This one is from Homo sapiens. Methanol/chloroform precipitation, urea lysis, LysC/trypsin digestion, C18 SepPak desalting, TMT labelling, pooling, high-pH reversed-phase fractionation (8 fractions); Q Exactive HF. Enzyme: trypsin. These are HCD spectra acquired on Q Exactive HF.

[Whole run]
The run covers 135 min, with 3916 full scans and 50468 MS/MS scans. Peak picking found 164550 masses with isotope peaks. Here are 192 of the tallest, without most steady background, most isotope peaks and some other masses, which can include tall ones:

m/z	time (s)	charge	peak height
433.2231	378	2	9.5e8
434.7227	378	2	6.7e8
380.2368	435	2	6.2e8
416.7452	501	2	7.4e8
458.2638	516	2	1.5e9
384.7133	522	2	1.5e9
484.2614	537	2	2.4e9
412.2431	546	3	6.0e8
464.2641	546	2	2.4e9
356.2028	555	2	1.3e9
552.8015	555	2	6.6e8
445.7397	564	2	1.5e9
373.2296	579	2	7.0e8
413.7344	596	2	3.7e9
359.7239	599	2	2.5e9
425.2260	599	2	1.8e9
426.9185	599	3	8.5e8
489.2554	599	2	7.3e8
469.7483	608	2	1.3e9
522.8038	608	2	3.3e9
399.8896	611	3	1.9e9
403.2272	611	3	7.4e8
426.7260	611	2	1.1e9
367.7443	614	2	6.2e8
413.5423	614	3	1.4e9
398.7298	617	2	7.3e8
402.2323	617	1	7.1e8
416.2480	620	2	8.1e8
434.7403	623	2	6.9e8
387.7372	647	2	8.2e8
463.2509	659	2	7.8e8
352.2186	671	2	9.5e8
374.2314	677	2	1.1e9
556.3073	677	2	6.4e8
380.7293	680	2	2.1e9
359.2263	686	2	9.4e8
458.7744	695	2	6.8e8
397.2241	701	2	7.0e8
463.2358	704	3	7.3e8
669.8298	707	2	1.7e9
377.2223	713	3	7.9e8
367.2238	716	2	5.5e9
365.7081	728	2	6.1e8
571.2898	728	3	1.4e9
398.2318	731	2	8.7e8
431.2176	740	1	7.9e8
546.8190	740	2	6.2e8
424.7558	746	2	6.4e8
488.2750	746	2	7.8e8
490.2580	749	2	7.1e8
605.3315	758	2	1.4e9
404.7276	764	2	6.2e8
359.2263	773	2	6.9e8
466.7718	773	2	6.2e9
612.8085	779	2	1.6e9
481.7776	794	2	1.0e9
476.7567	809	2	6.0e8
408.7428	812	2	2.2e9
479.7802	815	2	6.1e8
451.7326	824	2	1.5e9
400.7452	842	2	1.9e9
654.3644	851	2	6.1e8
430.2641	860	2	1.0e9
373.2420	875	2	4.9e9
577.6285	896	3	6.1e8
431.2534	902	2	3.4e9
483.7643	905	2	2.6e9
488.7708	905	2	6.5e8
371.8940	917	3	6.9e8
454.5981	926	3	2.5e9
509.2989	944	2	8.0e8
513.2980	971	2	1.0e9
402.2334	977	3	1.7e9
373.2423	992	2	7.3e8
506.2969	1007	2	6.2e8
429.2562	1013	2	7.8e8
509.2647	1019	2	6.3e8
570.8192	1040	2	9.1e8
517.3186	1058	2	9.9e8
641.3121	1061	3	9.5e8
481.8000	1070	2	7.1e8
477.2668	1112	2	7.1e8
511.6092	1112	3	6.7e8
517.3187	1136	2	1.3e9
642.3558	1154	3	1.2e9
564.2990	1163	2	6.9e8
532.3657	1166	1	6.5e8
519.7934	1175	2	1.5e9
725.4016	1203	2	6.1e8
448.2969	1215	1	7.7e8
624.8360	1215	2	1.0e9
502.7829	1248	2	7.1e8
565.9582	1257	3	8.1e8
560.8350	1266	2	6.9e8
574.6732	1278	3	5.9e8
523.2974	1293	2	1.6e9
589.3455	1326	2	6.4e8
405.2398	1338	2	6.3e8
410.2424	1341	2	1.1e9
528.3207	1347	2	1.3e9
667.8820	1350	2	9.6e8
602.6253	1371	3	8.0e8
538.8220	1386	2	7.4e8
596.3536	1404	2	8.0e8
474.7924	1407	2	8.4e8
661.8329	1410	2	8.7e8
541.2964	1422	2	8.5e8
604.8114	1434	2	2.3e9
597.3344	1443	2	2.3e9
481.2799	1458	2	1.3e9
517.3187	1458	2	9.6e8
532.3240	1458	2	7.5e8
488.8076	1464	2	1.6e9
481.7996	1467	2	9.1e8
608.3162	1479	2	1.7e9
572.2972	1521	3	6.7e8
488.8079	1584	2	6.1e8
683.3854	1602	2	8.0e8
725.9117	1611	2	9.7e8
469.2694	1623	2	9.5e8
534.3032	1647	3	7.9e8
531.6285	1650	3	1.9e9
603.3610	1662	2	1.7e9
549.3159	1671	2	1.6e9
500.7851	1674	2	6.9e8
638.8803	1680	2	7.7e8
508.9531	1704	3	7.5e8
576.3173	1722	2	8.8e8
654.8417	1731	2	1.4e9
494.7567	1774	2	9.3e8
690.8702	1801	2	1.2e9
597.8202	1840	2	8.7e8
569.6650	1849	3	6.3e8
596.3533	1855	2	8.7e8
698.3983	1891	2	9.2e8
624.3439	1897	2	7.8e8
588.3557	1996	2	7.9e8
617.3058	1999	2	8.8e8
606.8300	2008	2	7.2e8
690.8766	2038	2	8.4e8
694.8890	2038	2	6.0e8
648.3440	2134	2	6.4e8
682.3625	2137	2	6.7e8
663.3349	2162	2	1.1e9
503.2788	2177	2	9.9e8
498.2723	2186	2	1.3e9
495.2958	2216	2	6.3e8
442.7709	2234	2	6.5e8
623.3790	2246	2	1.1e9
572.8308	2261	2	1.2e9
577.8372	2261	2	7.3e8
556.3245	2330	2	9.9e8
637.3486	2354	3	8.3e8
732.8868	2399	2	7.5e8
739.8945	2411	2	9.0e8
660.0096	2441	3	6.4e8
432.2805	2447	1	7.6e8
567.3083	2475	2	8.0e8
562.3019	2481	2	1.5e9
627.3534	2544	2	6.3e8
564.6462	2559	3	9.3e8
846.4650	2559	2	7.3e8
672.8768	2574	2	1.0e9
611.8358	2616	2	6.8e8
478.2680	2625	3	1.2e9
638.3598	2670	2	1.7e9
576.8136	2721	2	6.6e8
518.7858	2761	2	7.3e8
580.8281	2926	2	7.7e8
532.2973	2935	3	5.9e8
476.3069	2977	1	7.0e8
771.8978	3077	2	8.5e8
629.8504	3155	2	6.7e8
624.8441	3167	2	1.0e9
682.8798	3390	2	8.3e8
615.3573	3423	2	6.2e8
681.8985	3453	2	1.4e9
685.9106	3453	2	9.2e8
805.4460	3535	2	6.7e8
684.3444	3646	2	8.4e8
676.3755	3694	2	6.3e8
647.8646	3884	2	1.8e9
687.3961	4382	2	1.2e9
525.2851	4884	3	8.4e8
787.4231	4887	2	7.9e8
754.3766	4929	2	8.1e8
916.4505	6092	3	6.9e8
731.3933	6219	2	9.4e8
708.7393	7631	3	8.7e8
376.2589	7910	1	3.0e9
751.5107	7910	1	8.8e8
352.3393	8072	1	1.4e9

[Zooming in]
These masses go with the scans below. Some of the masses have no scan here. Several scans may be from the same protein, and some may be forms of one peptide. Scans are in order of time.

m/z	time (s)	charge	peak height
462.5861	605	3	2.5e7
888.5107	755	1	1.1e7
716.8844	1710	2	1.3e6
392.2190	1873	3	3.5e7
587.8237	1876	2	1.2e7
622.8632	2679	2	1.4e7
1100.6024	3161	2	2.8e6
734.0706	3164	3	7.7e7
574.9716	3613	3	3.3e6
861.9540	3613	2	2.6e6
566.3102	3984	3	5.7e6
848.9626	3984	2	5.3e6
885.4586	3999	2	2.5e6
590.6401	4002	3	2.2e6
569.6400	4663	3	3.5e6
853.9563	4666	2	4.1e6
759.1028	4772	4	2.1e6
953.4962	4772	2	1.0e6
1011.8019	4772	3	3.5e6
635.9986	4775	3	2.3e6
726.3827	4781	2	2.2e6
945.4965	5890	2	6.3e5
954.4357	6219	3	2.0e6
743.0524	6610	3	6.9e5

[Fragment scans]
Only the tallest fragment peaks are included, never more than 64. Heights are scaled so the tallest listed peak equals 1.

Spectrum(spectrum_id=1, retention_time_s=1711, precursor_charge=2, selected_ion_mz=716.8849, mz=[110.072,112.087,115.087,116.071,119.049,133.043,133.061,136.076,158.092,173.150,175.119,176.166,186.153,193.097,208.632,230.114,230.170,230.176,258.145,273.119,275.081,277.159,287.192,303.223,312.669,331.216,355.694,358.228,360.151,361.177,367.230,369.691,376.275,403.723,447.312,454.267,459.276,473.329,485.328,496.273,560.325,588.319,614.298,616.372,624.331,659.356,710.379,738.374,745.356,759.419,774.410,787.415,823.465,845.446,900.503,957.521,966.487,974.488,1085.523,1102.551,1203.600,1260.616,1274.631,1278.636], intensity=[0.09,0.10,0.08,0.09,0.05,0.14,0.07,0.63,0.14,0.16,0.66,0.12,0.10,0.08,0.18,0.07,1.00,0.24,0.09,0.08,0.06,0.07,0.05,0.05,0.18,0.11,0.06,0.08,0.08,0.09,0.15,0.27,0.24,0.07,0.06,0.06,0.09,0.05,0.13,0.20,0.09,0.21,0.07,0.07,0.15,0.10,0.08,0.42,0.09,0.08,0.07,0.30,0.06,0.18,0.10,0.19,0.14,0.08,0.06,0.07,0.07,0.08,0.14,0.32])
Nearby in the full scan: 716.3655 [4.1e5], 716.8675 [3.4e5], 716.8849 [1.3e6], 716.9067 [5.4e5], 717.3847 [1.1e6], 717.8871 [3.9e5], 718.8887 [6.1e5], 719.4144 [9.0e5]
Top hit: [TMT6plex]-TQEAGALGVSDR
Estimated probability: 99%
Peaks accounted for:
175.119  y1
774.410  y8
845.446  y9
974.488  y10
1102.551  y11
331.216  b1
459.276  b2
588.319  b3
659.356  b4
787.415  b6
900.503  b7
957.521  b8
158.092  y1-17
273.119  y2-17
360.151  y3-17
1085.523  y11-17
303.223  a1
560.325  a3
759.419  a6
112.087  immonium R-17
230.170  tag ion

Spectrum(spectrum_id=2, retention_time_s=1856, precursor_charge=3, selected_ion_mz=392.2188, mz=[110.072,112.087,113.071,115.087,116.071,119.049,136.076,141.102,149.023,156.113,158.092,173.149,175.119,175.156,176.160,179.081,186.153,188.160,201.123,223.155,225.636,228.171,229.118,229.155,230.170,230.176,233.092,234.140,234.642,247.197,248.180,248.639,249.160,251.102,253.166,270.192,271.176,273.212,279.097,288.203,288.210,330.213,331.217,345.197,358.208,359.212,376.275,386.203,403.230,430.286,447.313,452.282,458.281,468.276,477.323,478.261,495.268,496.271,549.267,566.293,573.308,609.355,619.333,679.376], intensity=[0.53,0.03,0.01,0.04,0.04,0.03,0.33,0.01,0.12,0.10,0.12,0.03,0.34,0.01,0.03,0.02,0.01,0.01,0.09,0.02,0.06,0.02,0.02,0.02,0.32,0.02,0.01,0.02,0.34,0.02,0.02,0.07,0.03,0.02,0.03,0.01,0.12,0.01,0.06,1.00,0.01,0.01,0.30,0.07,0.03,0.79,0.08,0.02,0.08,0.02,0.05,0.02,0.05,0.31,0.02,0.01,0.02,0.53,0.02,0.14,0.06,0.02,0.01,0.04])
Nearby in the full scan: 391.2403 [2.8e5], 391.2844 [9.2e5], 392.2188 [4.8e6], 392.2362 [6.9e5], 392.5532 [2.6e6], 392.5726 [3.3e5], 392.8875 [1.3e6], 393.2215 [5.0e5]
Top hit: [TMT6plex]-EHIYDLR
Estimated probability: 99%
Peaks accounted for:
175.119  y1
288.203  y2
403.230  y3
566.293  y4
679.376  y5
359.212  b1
496.271  b2
248.639  b2^2
609.355  b3
158.092  y1-17
270.192  y2-18
271.176  y2-17
386.203  y3-17
549.267  y4-17
478.261  b2-18
331.217  a1
468.276  a2
201.123  int(DL-28)
229.118  int(DL)
251.102  int(YD-28)
279.097  int(YD)
110.072  immonium H
112.087  immonium R-17
136.076  immonium Y
230.170  tag ion

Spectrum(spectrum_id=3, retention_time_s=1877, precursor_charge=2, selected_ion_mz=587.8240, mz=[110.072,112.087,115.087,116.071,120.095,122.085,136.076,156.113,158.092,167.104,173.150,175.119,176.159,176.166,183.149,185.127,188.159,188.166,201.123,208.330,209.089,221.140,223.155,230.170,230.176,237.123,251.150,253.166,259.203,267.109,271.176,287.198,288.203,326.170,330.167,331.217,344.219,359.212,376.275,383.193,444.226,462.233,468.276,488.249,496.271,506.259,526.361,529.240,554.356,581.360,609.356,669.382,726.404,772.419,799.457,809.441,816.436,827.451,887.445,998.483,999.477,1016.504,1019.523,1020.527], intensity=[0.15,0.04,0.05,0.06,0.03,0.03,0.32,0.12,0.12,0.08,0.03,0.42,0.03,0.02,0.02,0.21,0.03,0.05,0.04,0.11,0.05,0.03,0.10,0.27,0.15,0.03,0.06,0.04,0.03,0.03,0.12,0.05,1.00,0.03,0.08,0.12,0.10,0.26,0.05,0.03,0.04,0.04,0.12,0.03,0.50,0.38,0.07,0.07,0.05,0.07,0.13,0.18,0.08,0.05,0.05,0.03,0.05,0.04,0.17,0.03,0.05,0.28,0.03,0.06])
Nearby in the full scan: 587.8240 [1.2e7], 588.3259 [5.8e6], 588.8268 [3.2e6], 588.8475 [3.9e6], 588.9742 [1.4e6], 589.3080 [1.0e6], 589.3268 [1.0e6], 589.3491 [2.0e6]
Same neutral mass as scan 2, in a different charge state and at about the same time. Recurring here: scan 2's b1, b2, b3, y1 and y2.
Top hit: [TMT6plex]-EHIYDLR
Estimated probability: 99%
Peaks accounted for:
175.119  y1
288.203  y2
816.436  y6
359.212  b1
496.271  b2
609.356  b3
772.419  b4
887.445  b5
444.226  b5^2
158.092  y1-17
271.176  y2-17
331.217  a1
468.276  a2
581.360  a3
223.155  int(HI-28)
251.150  int(HI)
529.240  int(HIYD)
110.072  immonium H
112.087  immonium R-17
136.076  immonium Y
230.170  tag ion

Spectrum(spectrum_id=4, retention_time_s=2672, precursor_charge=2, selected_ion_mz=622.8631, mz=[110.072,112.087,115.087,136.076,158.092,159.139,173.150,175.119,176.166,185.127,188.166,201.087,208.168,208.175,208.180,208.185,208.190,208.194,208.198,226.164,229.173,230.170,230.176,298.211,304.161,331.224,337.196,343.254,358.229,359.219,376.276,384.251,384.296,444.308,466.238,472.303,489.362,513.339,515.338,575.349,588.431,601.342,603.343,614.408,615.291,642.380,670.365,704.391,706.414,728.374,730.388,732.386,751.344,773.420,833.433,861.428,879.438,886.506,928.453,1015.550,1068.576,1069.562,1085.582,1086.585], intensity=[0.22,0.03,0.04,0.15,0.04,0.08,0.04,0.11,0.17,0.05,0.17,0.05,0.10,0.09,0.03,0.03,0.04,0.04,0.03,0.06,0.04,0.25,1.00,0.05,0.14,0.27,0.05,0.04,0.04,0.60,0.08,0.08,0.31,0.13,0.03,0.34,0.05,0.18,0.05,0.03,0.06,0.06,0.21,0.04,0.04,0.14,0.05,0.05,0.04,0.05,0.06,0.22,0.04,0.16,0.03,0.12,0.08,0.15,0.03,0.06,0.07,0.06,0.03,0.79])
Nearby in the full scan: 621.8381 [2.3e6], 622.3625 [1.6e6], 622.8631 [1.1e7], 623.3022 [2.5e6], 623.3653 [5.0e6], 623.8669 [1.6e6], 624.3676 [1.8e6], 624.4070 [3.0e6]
Top hit: [TMT6plex]-ELEELRAR
Estimated probability: 20%
Alternative assignments: [TMT6plex]-ELEEALRR, 15%; [TMT6plex]-ELEEAIRR, 15%; [TMT6plex]-LEEEALRR, 5%
Peaks accounted for (top candidate):
175.119  y1
515.338  y4
773.420  y6
886.506  y7
359.219  b1
472.303  b2
601.342  b3
730.388  b4
158.092  y1-17
331.224  a1
444.308  a2
112.087  immonium R-17
230.170  tag ion

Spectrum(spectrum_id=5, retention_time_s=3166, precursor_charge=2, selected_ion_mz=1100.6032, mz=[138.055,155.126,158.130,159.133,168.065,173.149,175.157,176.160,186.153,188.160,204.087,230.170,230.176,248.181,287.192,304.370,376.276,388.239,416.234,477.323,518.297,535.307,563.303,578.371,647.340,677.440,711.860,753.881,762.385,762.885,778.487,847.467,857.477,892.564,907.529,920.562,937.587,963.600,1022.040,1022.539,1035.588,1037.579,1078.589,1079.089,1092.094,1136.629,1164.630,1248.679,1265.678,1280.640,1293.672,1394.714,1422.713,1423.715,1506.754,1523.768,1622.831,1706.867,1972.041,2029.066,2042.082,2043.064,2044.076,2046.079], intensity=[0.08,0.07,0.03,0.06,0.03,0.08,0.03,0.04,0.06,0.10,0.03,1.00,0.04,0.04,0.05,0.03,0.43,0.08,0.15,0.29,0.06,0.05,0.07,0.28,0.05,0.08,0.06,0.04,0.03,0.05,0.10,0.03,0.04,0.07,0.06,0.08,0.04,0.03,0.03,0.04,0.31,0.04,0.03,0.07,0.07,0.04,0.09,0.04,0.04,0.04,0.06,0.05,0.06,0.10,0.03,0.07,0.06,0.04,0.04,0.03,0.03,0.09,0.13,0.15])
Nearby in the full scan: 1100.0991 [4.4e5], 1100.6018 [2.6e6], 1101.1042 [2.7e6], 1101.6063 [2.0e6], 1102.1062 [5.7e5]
Top hit: [TMT6plex]-GEFK[TMT6plex]DEEETVTTK[TMT6plex]
Estimated probability: 99%
Peaks accounted for:
376.276  y1
477.323  y2
578.371  y3
677.440  y4
778.487  y5
907.529  y6
1280.640  y9
287.192  b1
416.234  b2
563.303  b3
920.562  b4
1035.588  b5
1164.630  b6
1293.672  b7
647.340  b7^2
1422.713  b8
711.860  b8^2
1523.768  b9
762.385  b9^2
1622.831  b10
1706.867  b11-17
388.239  a2
535.307  a3
892.564  a4
1136.629  a6
1265.678  a7
1394.714  a8
1092.094  precursor-17^2
230.170  tag ion
762.885  b9^2 M+1
1423.715  b8 M+1

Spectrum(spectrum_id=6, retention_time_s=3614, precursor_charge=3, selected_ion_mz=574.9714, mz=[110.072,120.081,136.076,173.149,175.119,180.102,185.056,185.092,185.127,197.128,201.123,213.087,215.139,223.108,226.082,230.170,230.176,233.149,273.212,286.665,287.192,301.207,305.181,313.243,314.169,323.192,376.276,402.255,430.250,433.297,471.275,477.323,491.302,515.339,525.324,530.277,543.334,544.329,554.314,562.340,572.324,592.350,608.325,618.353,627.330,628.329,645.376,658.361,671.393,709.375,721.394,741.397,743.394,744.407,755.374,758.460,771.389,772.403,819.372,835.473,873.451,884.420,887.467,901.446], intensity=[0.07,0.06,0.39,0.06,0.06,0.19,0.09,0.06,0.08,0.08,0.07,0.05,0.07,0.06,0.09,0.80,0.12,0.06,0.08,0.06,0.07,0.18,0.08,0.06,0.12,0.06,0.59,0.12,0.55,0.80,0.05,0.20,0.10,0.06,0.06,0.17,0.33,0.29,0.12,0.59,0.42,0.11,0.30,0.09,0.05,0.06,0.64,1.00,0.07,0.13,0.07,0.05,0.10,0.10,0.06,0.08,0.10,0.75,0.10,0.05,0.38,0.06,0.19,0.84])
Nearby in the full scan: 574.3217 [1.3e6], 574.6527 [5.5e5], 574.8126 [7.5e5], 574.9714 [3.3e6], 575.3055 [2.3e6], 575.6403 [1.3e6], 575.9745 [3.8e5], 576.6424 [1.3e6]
Top hit: [TMT6plex]-AELDNELM[Oxidation]EGK[TMT6plex]
Estimated probability: 99%
Peaks accounted for:
376.276  y1
433.297  y2
562.340  y3
709.375  y4
301.207  b1
430.250  b2
543.334  b3
658.361  b4
772.403  b5
901.446  b6
544.329  y3-18
645.376  y4-64
758.460  y5-64
525.324  b3-18
755.374  b5-17
884.420  b6-17
273.212  a1
402.255  a2
515.339  a3
744.407  a5
873.451  a6
230.170  tag ion

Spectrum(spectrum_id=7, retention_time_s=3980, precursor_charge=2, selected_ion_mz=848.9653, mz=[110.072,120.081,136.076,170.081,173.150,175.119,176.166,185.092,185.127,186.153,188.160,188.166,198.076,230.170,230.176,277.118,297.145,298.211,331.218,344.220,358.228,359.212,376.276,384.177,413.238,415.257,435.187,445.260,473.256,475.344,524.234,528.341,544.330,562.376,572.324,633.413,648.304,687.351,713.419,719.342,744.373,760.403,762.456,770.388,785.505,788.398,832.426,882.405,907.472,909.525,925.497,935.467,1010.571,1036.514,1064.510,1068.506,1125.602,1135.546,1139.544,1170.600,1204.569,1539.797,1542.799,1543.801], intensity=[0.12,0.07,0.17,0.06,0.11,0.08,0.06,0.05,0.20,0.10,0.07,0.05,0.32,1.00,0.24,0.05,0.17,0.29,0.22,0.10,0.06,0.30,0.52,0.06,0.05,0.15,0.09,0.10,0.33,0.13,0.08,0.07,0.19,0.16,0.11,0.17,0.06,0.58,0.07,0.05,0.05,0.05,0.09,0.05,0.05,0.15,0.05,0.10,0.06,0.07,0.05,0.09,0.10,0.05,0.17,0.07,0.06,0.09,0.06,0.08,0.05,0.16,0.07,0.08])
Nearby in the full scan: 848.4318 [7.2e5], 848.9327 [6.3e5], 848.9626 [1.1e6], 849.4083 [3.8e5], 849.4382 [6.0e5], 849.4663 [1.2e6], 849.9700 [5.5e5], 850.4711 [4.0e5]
Top hit: [TMT6plex]-ENVDTFEASVK[TMT6plex]
Estimated probability: 99%
Peaks accounted for:
376.276  y1
475.344  y2
562.376  y3
633.413  y4
762.456  y5
909.525  y6
1010.571  y7
1125.602  y8
359.212  b1
473.256  b2
572.324  b3
687.351  b4
788.398  b5
935.467  b6
1064.510  b7
1135.546  b8
770.388  b5-18
1204.569  b9-18
331.218  a1
445.260  a2
544.330  a3
760.403  a5
907.472  a6
1036.514  a7
277.118  int(FE)
435.187  int(FEAS)
120.081  immonium F
230.170  tag ion

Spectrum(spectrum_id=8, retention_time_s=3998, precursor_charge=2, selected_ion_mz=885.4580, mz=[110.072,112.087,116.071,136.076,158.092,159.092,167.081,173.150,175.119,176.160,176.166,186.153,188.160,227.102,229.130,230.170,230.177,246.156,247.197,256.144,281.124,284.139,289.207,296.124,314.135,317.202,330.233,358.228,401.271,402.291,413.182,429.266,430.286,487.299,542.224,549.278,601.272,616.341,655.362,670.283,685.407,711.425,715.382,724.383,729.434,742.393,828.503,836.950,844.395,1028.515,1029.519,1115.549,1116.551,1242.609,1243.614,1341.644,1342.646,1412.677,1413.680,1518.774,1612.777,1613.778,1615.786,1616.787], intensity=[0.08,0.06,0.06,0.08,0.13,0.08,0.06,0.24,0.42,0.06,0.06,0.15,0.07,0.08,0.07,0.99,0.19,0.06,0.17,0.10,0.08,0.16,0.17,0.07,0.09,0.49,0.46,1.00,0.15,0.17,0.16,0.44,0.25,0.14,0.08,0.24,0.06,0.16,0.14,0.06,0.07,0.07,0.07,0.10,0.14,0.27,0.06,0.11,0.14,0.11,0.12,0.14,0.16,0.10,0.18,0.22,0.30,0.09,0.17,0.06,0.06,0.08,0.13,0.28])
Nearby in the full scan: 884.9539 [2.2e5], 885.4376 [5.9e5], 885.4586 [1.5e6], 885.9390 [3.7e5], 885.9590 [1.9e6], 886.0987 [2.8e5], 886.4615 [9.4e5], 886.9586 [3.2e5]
Top hit: [TMT6plex]-QAPESPWEEQLAR
Estimated probability: 99%
Peaks accounted for:
175.119  y1
246.156  y2
487.299  y4
616.341  y5
1028.515  y8
1115.549  y9
1341.644  y11
1412.677  y12
358.228  b1
429.266  b2
655.362  b4
742.393  b5
158.092  y1-17
229.130  y2-17
724.383  b5-18
330.233  a1
401.271  a2
227.102  int(PE)
256.144  int(PW-28)
284.139  int(PW)
296.124  int(PES-18)
314.135  int(PES)
413.182  int(PWE)
542.224  int(PWEE)
670.283  int(PWEEQ)
112.087  immonium R-17
159.092  immonium W
230.170  tag ion
1029.519  y8 M+1
1116.551  y9 M+1
1342.646  y11 M+1

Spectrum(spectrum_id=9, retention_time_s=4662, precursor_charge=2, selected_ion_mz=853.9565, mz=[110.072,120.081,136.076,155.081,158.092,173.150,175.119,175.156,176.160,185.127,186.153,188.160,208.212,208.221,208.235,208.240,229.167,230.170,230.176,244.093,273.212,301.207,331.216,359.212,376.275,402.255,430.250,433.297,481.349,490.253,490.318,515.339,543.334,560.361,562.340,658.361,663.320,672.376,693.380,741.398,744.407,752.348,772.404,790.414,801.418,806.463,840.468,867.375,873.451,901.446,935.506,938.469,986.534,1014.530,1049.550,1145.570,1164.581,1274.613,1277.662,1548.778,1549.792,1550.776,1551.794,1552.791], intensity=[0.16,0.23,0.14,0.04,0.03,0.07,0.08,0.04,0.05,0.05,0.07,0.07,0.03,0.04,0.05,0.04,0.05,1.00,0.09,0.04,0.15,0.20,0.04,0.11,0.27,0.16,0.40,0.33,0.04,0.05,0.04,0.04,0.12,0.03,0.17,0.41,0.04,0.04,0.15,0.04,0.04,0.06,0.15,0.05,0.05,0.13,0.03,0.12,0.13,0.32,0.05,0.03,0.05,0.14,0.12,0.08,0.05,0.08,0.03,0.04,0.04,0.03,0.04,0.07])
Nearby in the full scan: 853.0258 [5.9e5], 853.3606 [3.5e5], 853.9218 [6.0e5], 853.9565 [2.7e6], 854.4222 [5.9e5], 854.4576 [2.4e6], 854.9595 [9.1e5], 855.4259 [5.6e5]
Compared with scan 6, this peptide measures about 15.99 Da lighter. Shared peaks include scan 6's b2, b3, b4, b5, b6, y1, y2 and y3. Moved by the same mass: scan 6's y4 to 693.380.
Top hit: [TMT6plex]-AELDNELMEGK[TMT6plex]
Estimated probability: 99%
Peaks accounted for:
376.275  y1
433.297  y2
562.340  y3
693.380  y4
806.463  y5
935.506  y6
1049.550  y7
1164.581  y8
1277.662  y9
301.207  b1
430.250  b2
543.334  b3
658.361  b4
772.404  b5
901.446  b6
1014.530  b7
1145.570  b8
1274.613  b9
273.212  a1
402.255  a2
515.339  a3
744.407  a5
873.451  a6
986.534  a7
244.093  int(NE)
230.170  tag ion

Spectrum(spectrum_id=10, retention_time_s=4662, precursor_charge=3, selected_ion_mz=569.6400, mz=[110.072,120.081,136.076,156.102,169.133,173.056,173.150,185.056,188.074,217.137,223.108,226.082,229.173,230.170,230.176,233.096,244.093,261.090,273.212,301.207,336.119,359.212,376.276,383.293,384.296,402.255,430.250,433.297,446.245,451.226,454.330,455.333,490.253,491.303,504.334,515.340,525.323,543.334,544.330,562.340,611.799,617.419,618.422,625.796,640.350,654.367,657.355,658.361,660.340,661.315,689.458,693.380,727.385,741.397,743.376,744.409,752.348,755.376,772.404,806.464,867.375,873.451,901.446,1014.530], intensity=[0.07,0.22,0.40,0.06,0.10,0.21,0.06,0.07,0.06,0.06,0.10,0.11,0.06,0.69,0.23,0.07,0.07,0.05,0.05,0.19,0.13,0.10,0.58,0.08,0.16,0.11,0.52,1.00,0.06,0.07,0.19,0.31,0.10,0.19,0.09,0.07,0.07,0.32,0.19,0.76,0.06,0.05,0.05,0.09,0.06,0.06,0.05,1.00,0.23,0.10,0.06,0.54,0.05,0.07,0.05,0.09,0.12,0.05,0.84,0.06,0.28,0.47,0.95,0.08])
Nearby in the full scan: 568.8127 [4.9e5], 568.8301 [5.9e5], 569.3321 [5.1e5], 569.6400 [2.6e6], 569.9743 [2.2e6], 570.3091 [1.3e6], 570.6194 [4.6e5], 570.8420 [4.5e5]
The same neutral mass as scan 9, in a different charge state and at about the same time. The peaks in common include scan 9's b5, b6, b7, y1, y2, y3, y4 and y5.
Top hit: [TMT6plex]-AELDNELMEGK[TMT6plex]
Estimated probability: 99%
Peaks accounted for:
376.276  y1
433.297  y2
562.340  y3
693.380  y4
806.464  y5
301.207  b1
430.250  b2
543.334  b3
658.361  b4
772.404  b5
901.446  b6
1014.530  b7
544.330  y3-18
525.323  b3-18
640.350  b4-18
755.376  b5-17
273.212  a1
402.255  a2
515.340  a3
744.409  a5
873.451  a6
226.082  int(NE-18)
233.096  int(ME-28)
244.093  int(NE)
261.090  int(ME)
230.170  tag ion

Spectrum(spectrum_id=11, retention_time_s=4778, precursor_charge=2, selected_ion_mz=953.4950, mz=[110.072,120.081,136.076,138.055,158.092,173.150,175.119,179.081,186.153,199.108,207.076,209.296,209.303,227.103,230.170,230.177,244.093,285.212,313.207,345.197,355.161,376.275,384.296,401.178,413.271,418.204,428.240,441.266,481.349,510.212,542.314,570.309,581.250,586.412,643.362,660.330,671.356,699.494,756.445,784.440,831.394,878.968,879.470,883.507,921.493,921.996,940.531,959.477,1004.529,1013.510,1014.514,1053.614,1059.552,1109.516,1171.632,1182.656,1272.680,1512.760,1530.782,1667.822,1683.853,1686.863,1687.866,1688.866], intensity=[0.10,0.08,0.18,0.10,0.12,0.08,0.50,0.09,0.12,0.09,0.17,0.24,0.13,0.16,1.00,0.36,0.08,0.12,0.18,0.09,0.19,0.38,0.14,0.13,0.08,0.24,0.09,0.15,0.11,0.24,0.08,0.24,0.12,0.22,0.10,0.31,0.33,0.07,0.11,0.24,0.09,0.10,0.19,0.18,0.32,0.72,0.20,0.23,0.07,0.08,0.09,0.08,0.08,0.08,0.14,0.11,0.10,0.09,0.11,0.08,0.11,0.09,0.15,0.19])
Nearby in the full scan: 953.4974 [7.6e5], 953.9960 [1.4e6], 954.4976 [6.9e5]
Top hit: [TMT6plex]-M[Oxidation]QETLVGLELENER
Estimated probability: 99%
Peaks accounted for:
175.119  y1
418.204  y3
660.330  y5
959.477  y8
1171.632  y10
1272.680  y11
1004.529  b7
158.092  y1-17
401.178  y3-17
1512.760  y13-17
441.266  b2-64
570.309  b3-64
671.356  b4-64
784.440  b5-64
883.507  b6-64
940.531  b7-64
1053.614  b8-64
1182.656  b9-64
921.493  precursor-64^2
230.170  tag ion

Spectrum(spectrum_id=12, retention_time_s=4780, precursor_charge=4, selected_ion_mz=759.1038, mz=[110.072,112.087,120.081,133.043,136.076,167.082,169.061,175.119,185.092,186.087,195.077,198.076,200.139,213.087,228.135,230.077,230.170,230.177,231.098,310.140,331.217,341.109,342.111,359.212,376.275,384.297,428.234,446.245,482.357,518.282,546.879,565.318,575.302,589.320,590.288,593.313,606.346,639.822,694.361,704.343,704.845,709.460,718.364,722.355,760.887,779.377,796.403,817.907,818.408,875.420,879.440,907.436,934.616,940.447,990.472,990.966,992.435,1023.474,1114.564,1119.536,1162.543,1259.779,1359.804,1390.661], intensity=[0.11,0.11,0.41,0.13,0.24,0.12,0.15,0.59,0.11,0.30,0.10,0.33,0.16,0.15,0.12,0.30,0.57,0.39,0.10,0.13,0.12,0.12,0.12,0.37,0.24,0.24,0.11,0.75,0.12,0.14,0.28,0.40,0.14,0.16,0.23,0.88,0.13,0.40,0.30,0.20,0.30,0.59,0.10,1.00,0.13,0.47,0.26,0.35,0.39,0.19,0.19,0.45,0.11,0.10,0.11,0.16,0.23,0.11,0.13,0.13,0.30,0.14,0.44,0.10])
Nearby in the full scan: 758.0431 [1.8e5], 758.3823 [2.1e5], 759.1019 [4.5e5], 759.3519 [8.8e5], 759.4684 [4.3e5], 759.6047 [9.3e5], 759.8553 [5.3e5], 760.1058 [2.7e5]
Top hit: [TMT6plex]-ESFEGQM[Oxidation]TEDNIEVGIC[Carbamidomethyl]NEAGFRR
Estimated probability: 99%
Peaks accounted for:
175.119  y1
331.217  y2
606.346  y5
590.288  y10^2
639.822  y11^2
704.343  y12^2
760.887  y13^2
817.907  y14^2
875.420  y15^2
990.472  y17^2
359.212  b1
446.245  b2
593.313  b3
722.355  b4
779.377  b5
907.436  b6
518.282  y4-17
589.320  y5-17
718.364  y6-17
992.435  y8-17
1162.543  y10-17
1390.661  y12-17
428.234  b2-18
575.302  b3-18
565.318  a3
694.361  a4
879.440  a6
186.087  int(GQ)
200.139  int(NI-28)
213.087  int(TE-18)
228.135  int(NI)
230.077  int(DN)
231.098  int(TE)
112.087  immonium R-17
120.081  immonium F
133.043  immonium C(cam)
230.170  tag ion
704.845  y12^2 M+1
818.408  y14^2 M+1
990.966  y17^2 M+1

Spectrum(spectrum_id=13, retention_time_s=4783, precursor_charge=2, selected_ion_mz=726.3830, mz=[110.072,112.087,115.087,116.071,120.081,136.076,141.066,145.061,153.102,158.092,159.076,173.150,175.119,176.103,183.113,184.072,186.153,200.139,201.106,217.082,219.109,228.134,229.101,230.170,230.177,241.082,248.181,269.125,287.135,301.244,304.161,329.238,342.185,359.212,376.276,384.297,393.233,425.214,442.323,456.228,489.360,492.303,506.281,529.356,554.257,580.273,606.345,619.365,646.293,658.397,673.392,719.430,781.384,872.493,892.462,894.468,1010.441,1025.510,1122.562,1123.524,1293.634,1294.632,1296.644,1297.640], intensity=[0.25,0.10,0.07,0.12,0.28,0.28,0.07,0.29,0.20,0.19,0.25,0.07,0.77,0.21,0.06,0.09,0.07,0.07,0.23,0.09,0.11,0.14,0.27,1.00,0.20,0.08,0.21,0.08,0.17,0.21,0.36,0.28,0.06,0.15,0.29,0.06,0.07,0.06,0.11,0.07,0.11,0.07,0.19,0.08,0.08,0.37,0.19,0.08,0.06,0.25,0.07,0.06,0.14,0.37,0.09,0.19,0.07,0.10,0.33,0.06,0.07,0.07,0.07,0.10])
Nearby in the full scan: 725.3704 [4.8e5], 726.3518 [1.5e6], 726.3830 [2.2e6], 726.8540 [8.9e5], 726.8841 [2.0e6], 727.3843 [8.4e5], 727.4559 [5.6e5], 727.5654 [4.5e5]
Top hit: [TMT6plex]-VLSEVDFEER
Estimated probability: 99%
Peaks accounted for:
175.119  y1
304.161  y2
580.273  y4
1010.441  y8
1123.524  y9
329.238  b1
442.323  b2
529.356  b3
658.397  b4
872.493  b6
158.092  y1-17
287.135  y2-17
301.244  a1
112.087  immonium R-17
120.081  immonium F
230.170  tag ion

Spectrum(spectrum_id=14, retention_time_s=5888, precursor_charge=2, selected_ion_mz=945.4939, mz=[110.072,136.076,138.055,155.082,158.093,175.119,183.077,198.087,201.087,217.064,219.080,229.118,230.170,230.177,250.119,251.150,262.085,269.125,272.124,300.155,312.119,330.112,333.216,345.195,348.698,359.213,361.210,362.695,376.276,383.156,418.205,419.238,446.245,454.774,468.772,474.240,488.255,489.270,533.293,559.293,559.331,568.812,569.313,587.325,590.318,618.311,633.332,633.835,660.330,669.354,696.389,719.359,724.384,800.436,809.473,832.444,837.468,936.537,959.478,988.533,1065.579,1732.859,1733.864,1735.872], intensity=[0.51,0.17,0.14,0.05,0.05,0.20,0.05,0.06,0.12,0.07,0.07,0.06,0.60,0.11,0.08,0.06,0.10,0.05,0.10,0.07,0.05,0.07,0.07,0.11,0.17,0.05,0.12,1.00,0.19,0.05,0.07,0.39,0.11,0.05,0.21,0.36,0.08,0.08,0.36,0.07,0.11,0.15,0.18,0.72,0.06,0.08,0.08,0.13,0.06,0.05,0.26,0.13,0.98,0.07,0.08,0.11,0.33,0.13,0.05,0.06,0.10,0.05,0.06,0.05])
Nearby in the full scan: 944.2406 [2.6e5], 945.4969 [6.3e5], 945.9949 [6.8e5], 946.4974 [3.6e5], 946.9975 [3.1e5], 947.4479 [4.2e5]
Compared with scan 11, this peptide measures about 16.00 Da lighter. Recurring here: that scan's y1, y3, y5 and y8. Shifted by that mass: that scan's b7 to 988.533.
Top hit: [TMT6plex]-MQETLVGLELENER
Estimated probability: 90%
Peaks accounted for:
175.119  y1
418.205  y3
660.330  y5
959.478  y8
361.210  b1
489.270  b2
618.311  b3
719.359  b4
832.444  b5
988.533  b7
158.093  y1-17
333.216  a1
590.318  a3
230.170  tag ion

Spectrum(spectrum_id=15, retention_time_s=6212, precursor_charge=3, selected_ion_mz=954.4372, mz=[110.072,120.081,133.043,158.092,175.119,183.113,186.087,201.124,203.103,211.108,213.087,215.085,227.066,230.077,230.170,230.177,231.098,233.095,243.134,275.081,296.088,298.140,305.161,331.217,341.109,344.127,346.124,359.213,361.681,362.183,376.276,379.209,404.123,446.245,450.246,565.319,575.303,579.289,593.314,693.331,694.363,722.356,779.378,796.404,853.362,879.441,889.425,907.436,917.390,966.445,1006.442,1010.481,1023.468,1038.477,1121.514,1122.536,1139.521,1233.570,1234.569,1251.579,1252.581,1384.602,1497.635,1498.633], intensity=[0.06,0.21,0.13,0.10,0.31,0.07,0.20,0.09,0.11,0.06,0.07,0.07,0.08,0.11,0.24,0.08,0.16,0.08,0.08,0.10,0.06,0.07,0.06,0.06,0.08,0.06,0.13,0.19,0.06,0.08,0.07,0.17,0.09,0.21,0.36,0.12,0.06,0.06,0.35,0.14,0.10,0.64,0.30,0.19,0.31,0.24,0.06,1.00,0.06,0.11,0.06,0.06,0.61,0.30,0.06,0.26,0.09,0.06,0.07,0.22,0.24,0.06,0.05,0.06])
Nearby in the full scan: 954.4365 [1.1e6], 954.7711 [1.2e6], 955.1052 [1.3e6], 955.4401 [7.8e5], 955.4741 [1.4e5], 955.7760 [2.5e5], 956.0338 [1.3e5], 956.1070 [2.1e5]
Compared with scan 12, this peptide measures about 172.10 Da lighter. The peaks in common include that scan's b1, b2, b3, b4, b5, b6 and y1.
Top hit: [TMT6plex]-ESFEGQMTEDNIEVGIC[Carbamidomethyl]NEAGFR
Estimated probability: 99%
Peaks accounted for:
175.119  y1
379.209  y3
450.246  y4
579.289  y5
693.331  y6
853.362  y7
966.445  y8
1023.468  y9
1122.536  y10
1251.579  y11
359.213  b1
446.245  b2
593.314  b3
722.356  b4
779.378  b5
907.436  b6
1038.477  b7
1139.521  b8
1497.635  b11
158.092  y1-17
305.161  y2-17
362.183  y3-17
1006.442  y9-17
1233.570  y11-18
575.303  b3-18
889.425  b6-18
1121.514  b8-18
331.217  a1
565.319  a3
694.363  a4
879.441  a6
1010.481  a7
186.087  int(GQ)
203.103  int(TE-28)
213.087  int(TE-18)
215.085  int(MT-18)
230.077  int(DN)
231.098  int(TE)
233.095  int(MT)
243.134  int(IE)
275.081  int(C[Carbamidomethyl]N)
346.124  int(TED)
404.123  int(C[Carbamidomethyl]NE)
120.081  immonium F
133.043  immonium C(cam)
230.170  tag ion
1234.569  y11-18 M+1
1252.581  y11 M+1
1498.633  b11 M+1

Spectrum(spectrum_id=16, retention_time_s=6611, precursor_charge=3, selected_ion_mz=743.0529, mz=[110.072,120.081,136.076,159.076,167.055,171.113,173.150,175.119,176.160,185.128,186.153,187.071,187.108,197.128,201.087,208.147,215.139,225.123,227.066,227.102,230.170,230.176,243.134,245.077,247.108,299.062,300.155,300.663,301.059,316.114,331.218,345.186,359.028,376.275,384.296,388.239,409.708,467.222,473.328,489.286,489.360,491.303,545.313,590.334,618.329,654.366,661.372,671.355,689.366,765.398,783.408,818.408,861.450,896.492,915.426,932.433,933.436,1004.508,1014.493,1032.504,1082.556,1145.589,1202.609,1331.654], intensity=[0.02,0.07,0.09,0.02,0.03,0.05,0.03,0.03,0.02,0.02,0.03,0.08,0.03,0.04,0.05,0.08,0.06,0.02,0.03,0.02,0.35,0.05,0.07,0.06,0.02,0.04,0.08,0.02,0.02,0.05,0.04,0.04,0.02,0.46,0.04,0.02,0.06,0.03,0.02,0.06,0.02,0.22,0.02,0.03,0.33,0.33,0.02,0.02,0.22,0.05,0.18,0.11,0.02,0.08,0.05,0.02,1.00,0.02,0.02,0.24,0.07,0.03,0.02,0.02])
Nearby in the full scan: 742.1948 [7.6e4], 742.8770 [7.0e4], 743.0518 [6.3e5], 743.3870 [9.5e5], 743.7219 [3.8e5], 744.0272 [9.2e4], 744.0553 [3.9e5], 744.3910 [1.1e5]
Top hit: [TMT6plex]-TGTEAEDVLGELEYDK[TMT6plex]
Estimated probability: 99%
Peaks accounted for:
376.275  y1
491.303  y2
654.366  y3
783.408  y4
896.492  y5
1082.556  y7
331.218  b1
388.239  b2
489.286  b3
618.329  b4
689.366  b5
818.408  b6
933.436  b7
1032.504  b8
1145.589  b9
1202.609  b10
1331.654  b11
765.398  y4-18
671.355  b5-18
915.426  b7-18
1014.493  b8-18
590.334  a4
661.372  a5
1004.508  a8
159.076  int(GT)
171.113  int(LG)
187.071  int(GE)
201.087  int(EA)
215.139  int(EL-28)
225.123  int(EL-18)
227.066  int(ED-18)
243.134  int(EL)
245.077  int(ED)
300.155  int(LGE)
316.114  int(AED)
136.076  immonium Y
230.170  tag ion

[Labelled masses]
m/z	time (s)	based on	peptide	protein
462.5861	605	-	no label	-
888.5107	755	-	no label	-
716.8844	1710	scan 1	[TMT6plex]-TQEAGALGVSDR	SYNM
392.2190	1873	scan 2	[TMT6plex]-EHIYDLR	CLINT1
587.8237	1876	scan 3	[TMT6plex]-EHIYDLR	CLINT1
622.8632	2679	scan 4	[TMT6plex]-ELEELRAR (only a guess)	-
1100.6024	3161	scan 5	[TMT6plex]-GEFK[TMT6plex]DEEETVTTK[TMT6plex]	CLINT1
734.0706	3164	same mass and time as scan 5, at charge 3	[TMT6plex]-GEFK[TMT6plex]DEEETVTTK[TMT6plex]	CLINT1
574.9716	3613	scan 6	[TMT6plex]-AELDNELM[Oxidation]EGK[TMT6plex]	PRP4K
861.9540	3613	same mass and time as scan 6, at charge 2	[TMT6plex]-AELDNELM[Oxidation]EGK[TMT6plex]	PRP4K
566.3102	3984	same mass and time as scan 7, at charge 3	[TMT6plex]-ENVDTFEASVK[TMT6plex]	PRP4K
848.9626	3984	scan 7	[TMT6plex]-ENVDTFEASVK[TMT6plex]	PRP4K
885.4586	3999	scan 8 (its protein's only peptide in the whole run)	[TMT6plex]-QAPESPWEEQLAR	POLRMT (rests on one peptide)
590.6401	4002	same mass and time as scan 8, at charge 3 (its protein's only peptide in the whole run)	[TMT6plex]-QAPESPWEEQLAR	POLRMT (rests on one peptide)
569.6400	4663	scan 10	[TMT6plex]-AELDNELMEGK[TMT6plex]	PRP4K
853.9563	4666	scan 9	[TMT6plex]-AELDNELMEGK[TMT6plex]	PRP4K
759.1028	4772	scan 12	[TMT6plex]-ESFEGQM[Oxidation]TEDNIEVGIC[Carbamidomethyl]NEAGFRR	PSMA2
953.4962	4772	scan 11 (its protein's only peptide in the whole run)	[TMT6plex]-M[Oxidation]QETLVGLELENER	MAD1L1 (rests on one peptide)
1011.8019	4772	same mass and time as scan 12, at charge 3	[TMT6plex]-ESFEGQM[Oxidation]TEDNIEVGIC[Carbamidomethyl]NEAGFRR	PSMA2
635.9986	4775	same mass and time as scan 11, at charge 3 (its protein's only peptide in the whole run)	[TMT6plex]-M[Oxidation]QETLVGLELENER	MAD1L1 (rests on one peptide)
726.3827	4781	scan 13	[TMT6plex]-VLSEVDFEER	CIC
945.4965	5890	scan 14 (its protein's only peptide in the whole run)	[TMT6plex]-MQETLVGLELENER	MAD1L1 (rests on one peptide)
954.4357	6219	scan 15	[TMT6plex]-ESFEGQMTEDNIEVGIC[Carbamidomethyl]NEAGFR	PSMA2
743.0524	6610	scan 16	[TMT6plex]-TGTEAEDVLGELEYDK[TMT6plex]	CIC

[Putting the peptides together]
- Scans 2, 3 and 5: 2 peptides of Clathrin interactor 1 (CLINT1, Q14677). These scans cover residues 103-109 and 248-260 of its 625 residues.
- Scans 6, 7, 9 and 10: 2 peptides of Serine/threonine-protein kinase PRP4 homolog (PRP4K, Q13523). These scans cover residues 118-128 and 598-608 of its 1007 residues.
- Scans 12 and 15: 2 peptides of Proteasome subunit alpha type-2 (PSMA2, P25787). These scans cover residues 197-220 of its 234 residues.
- Scans 13 and 16: 2 peptides of Protein capicua homolog (CIC, Q96RK0). These scans cover residues 2258-2267 and 2351-2366 of its 2517 residues.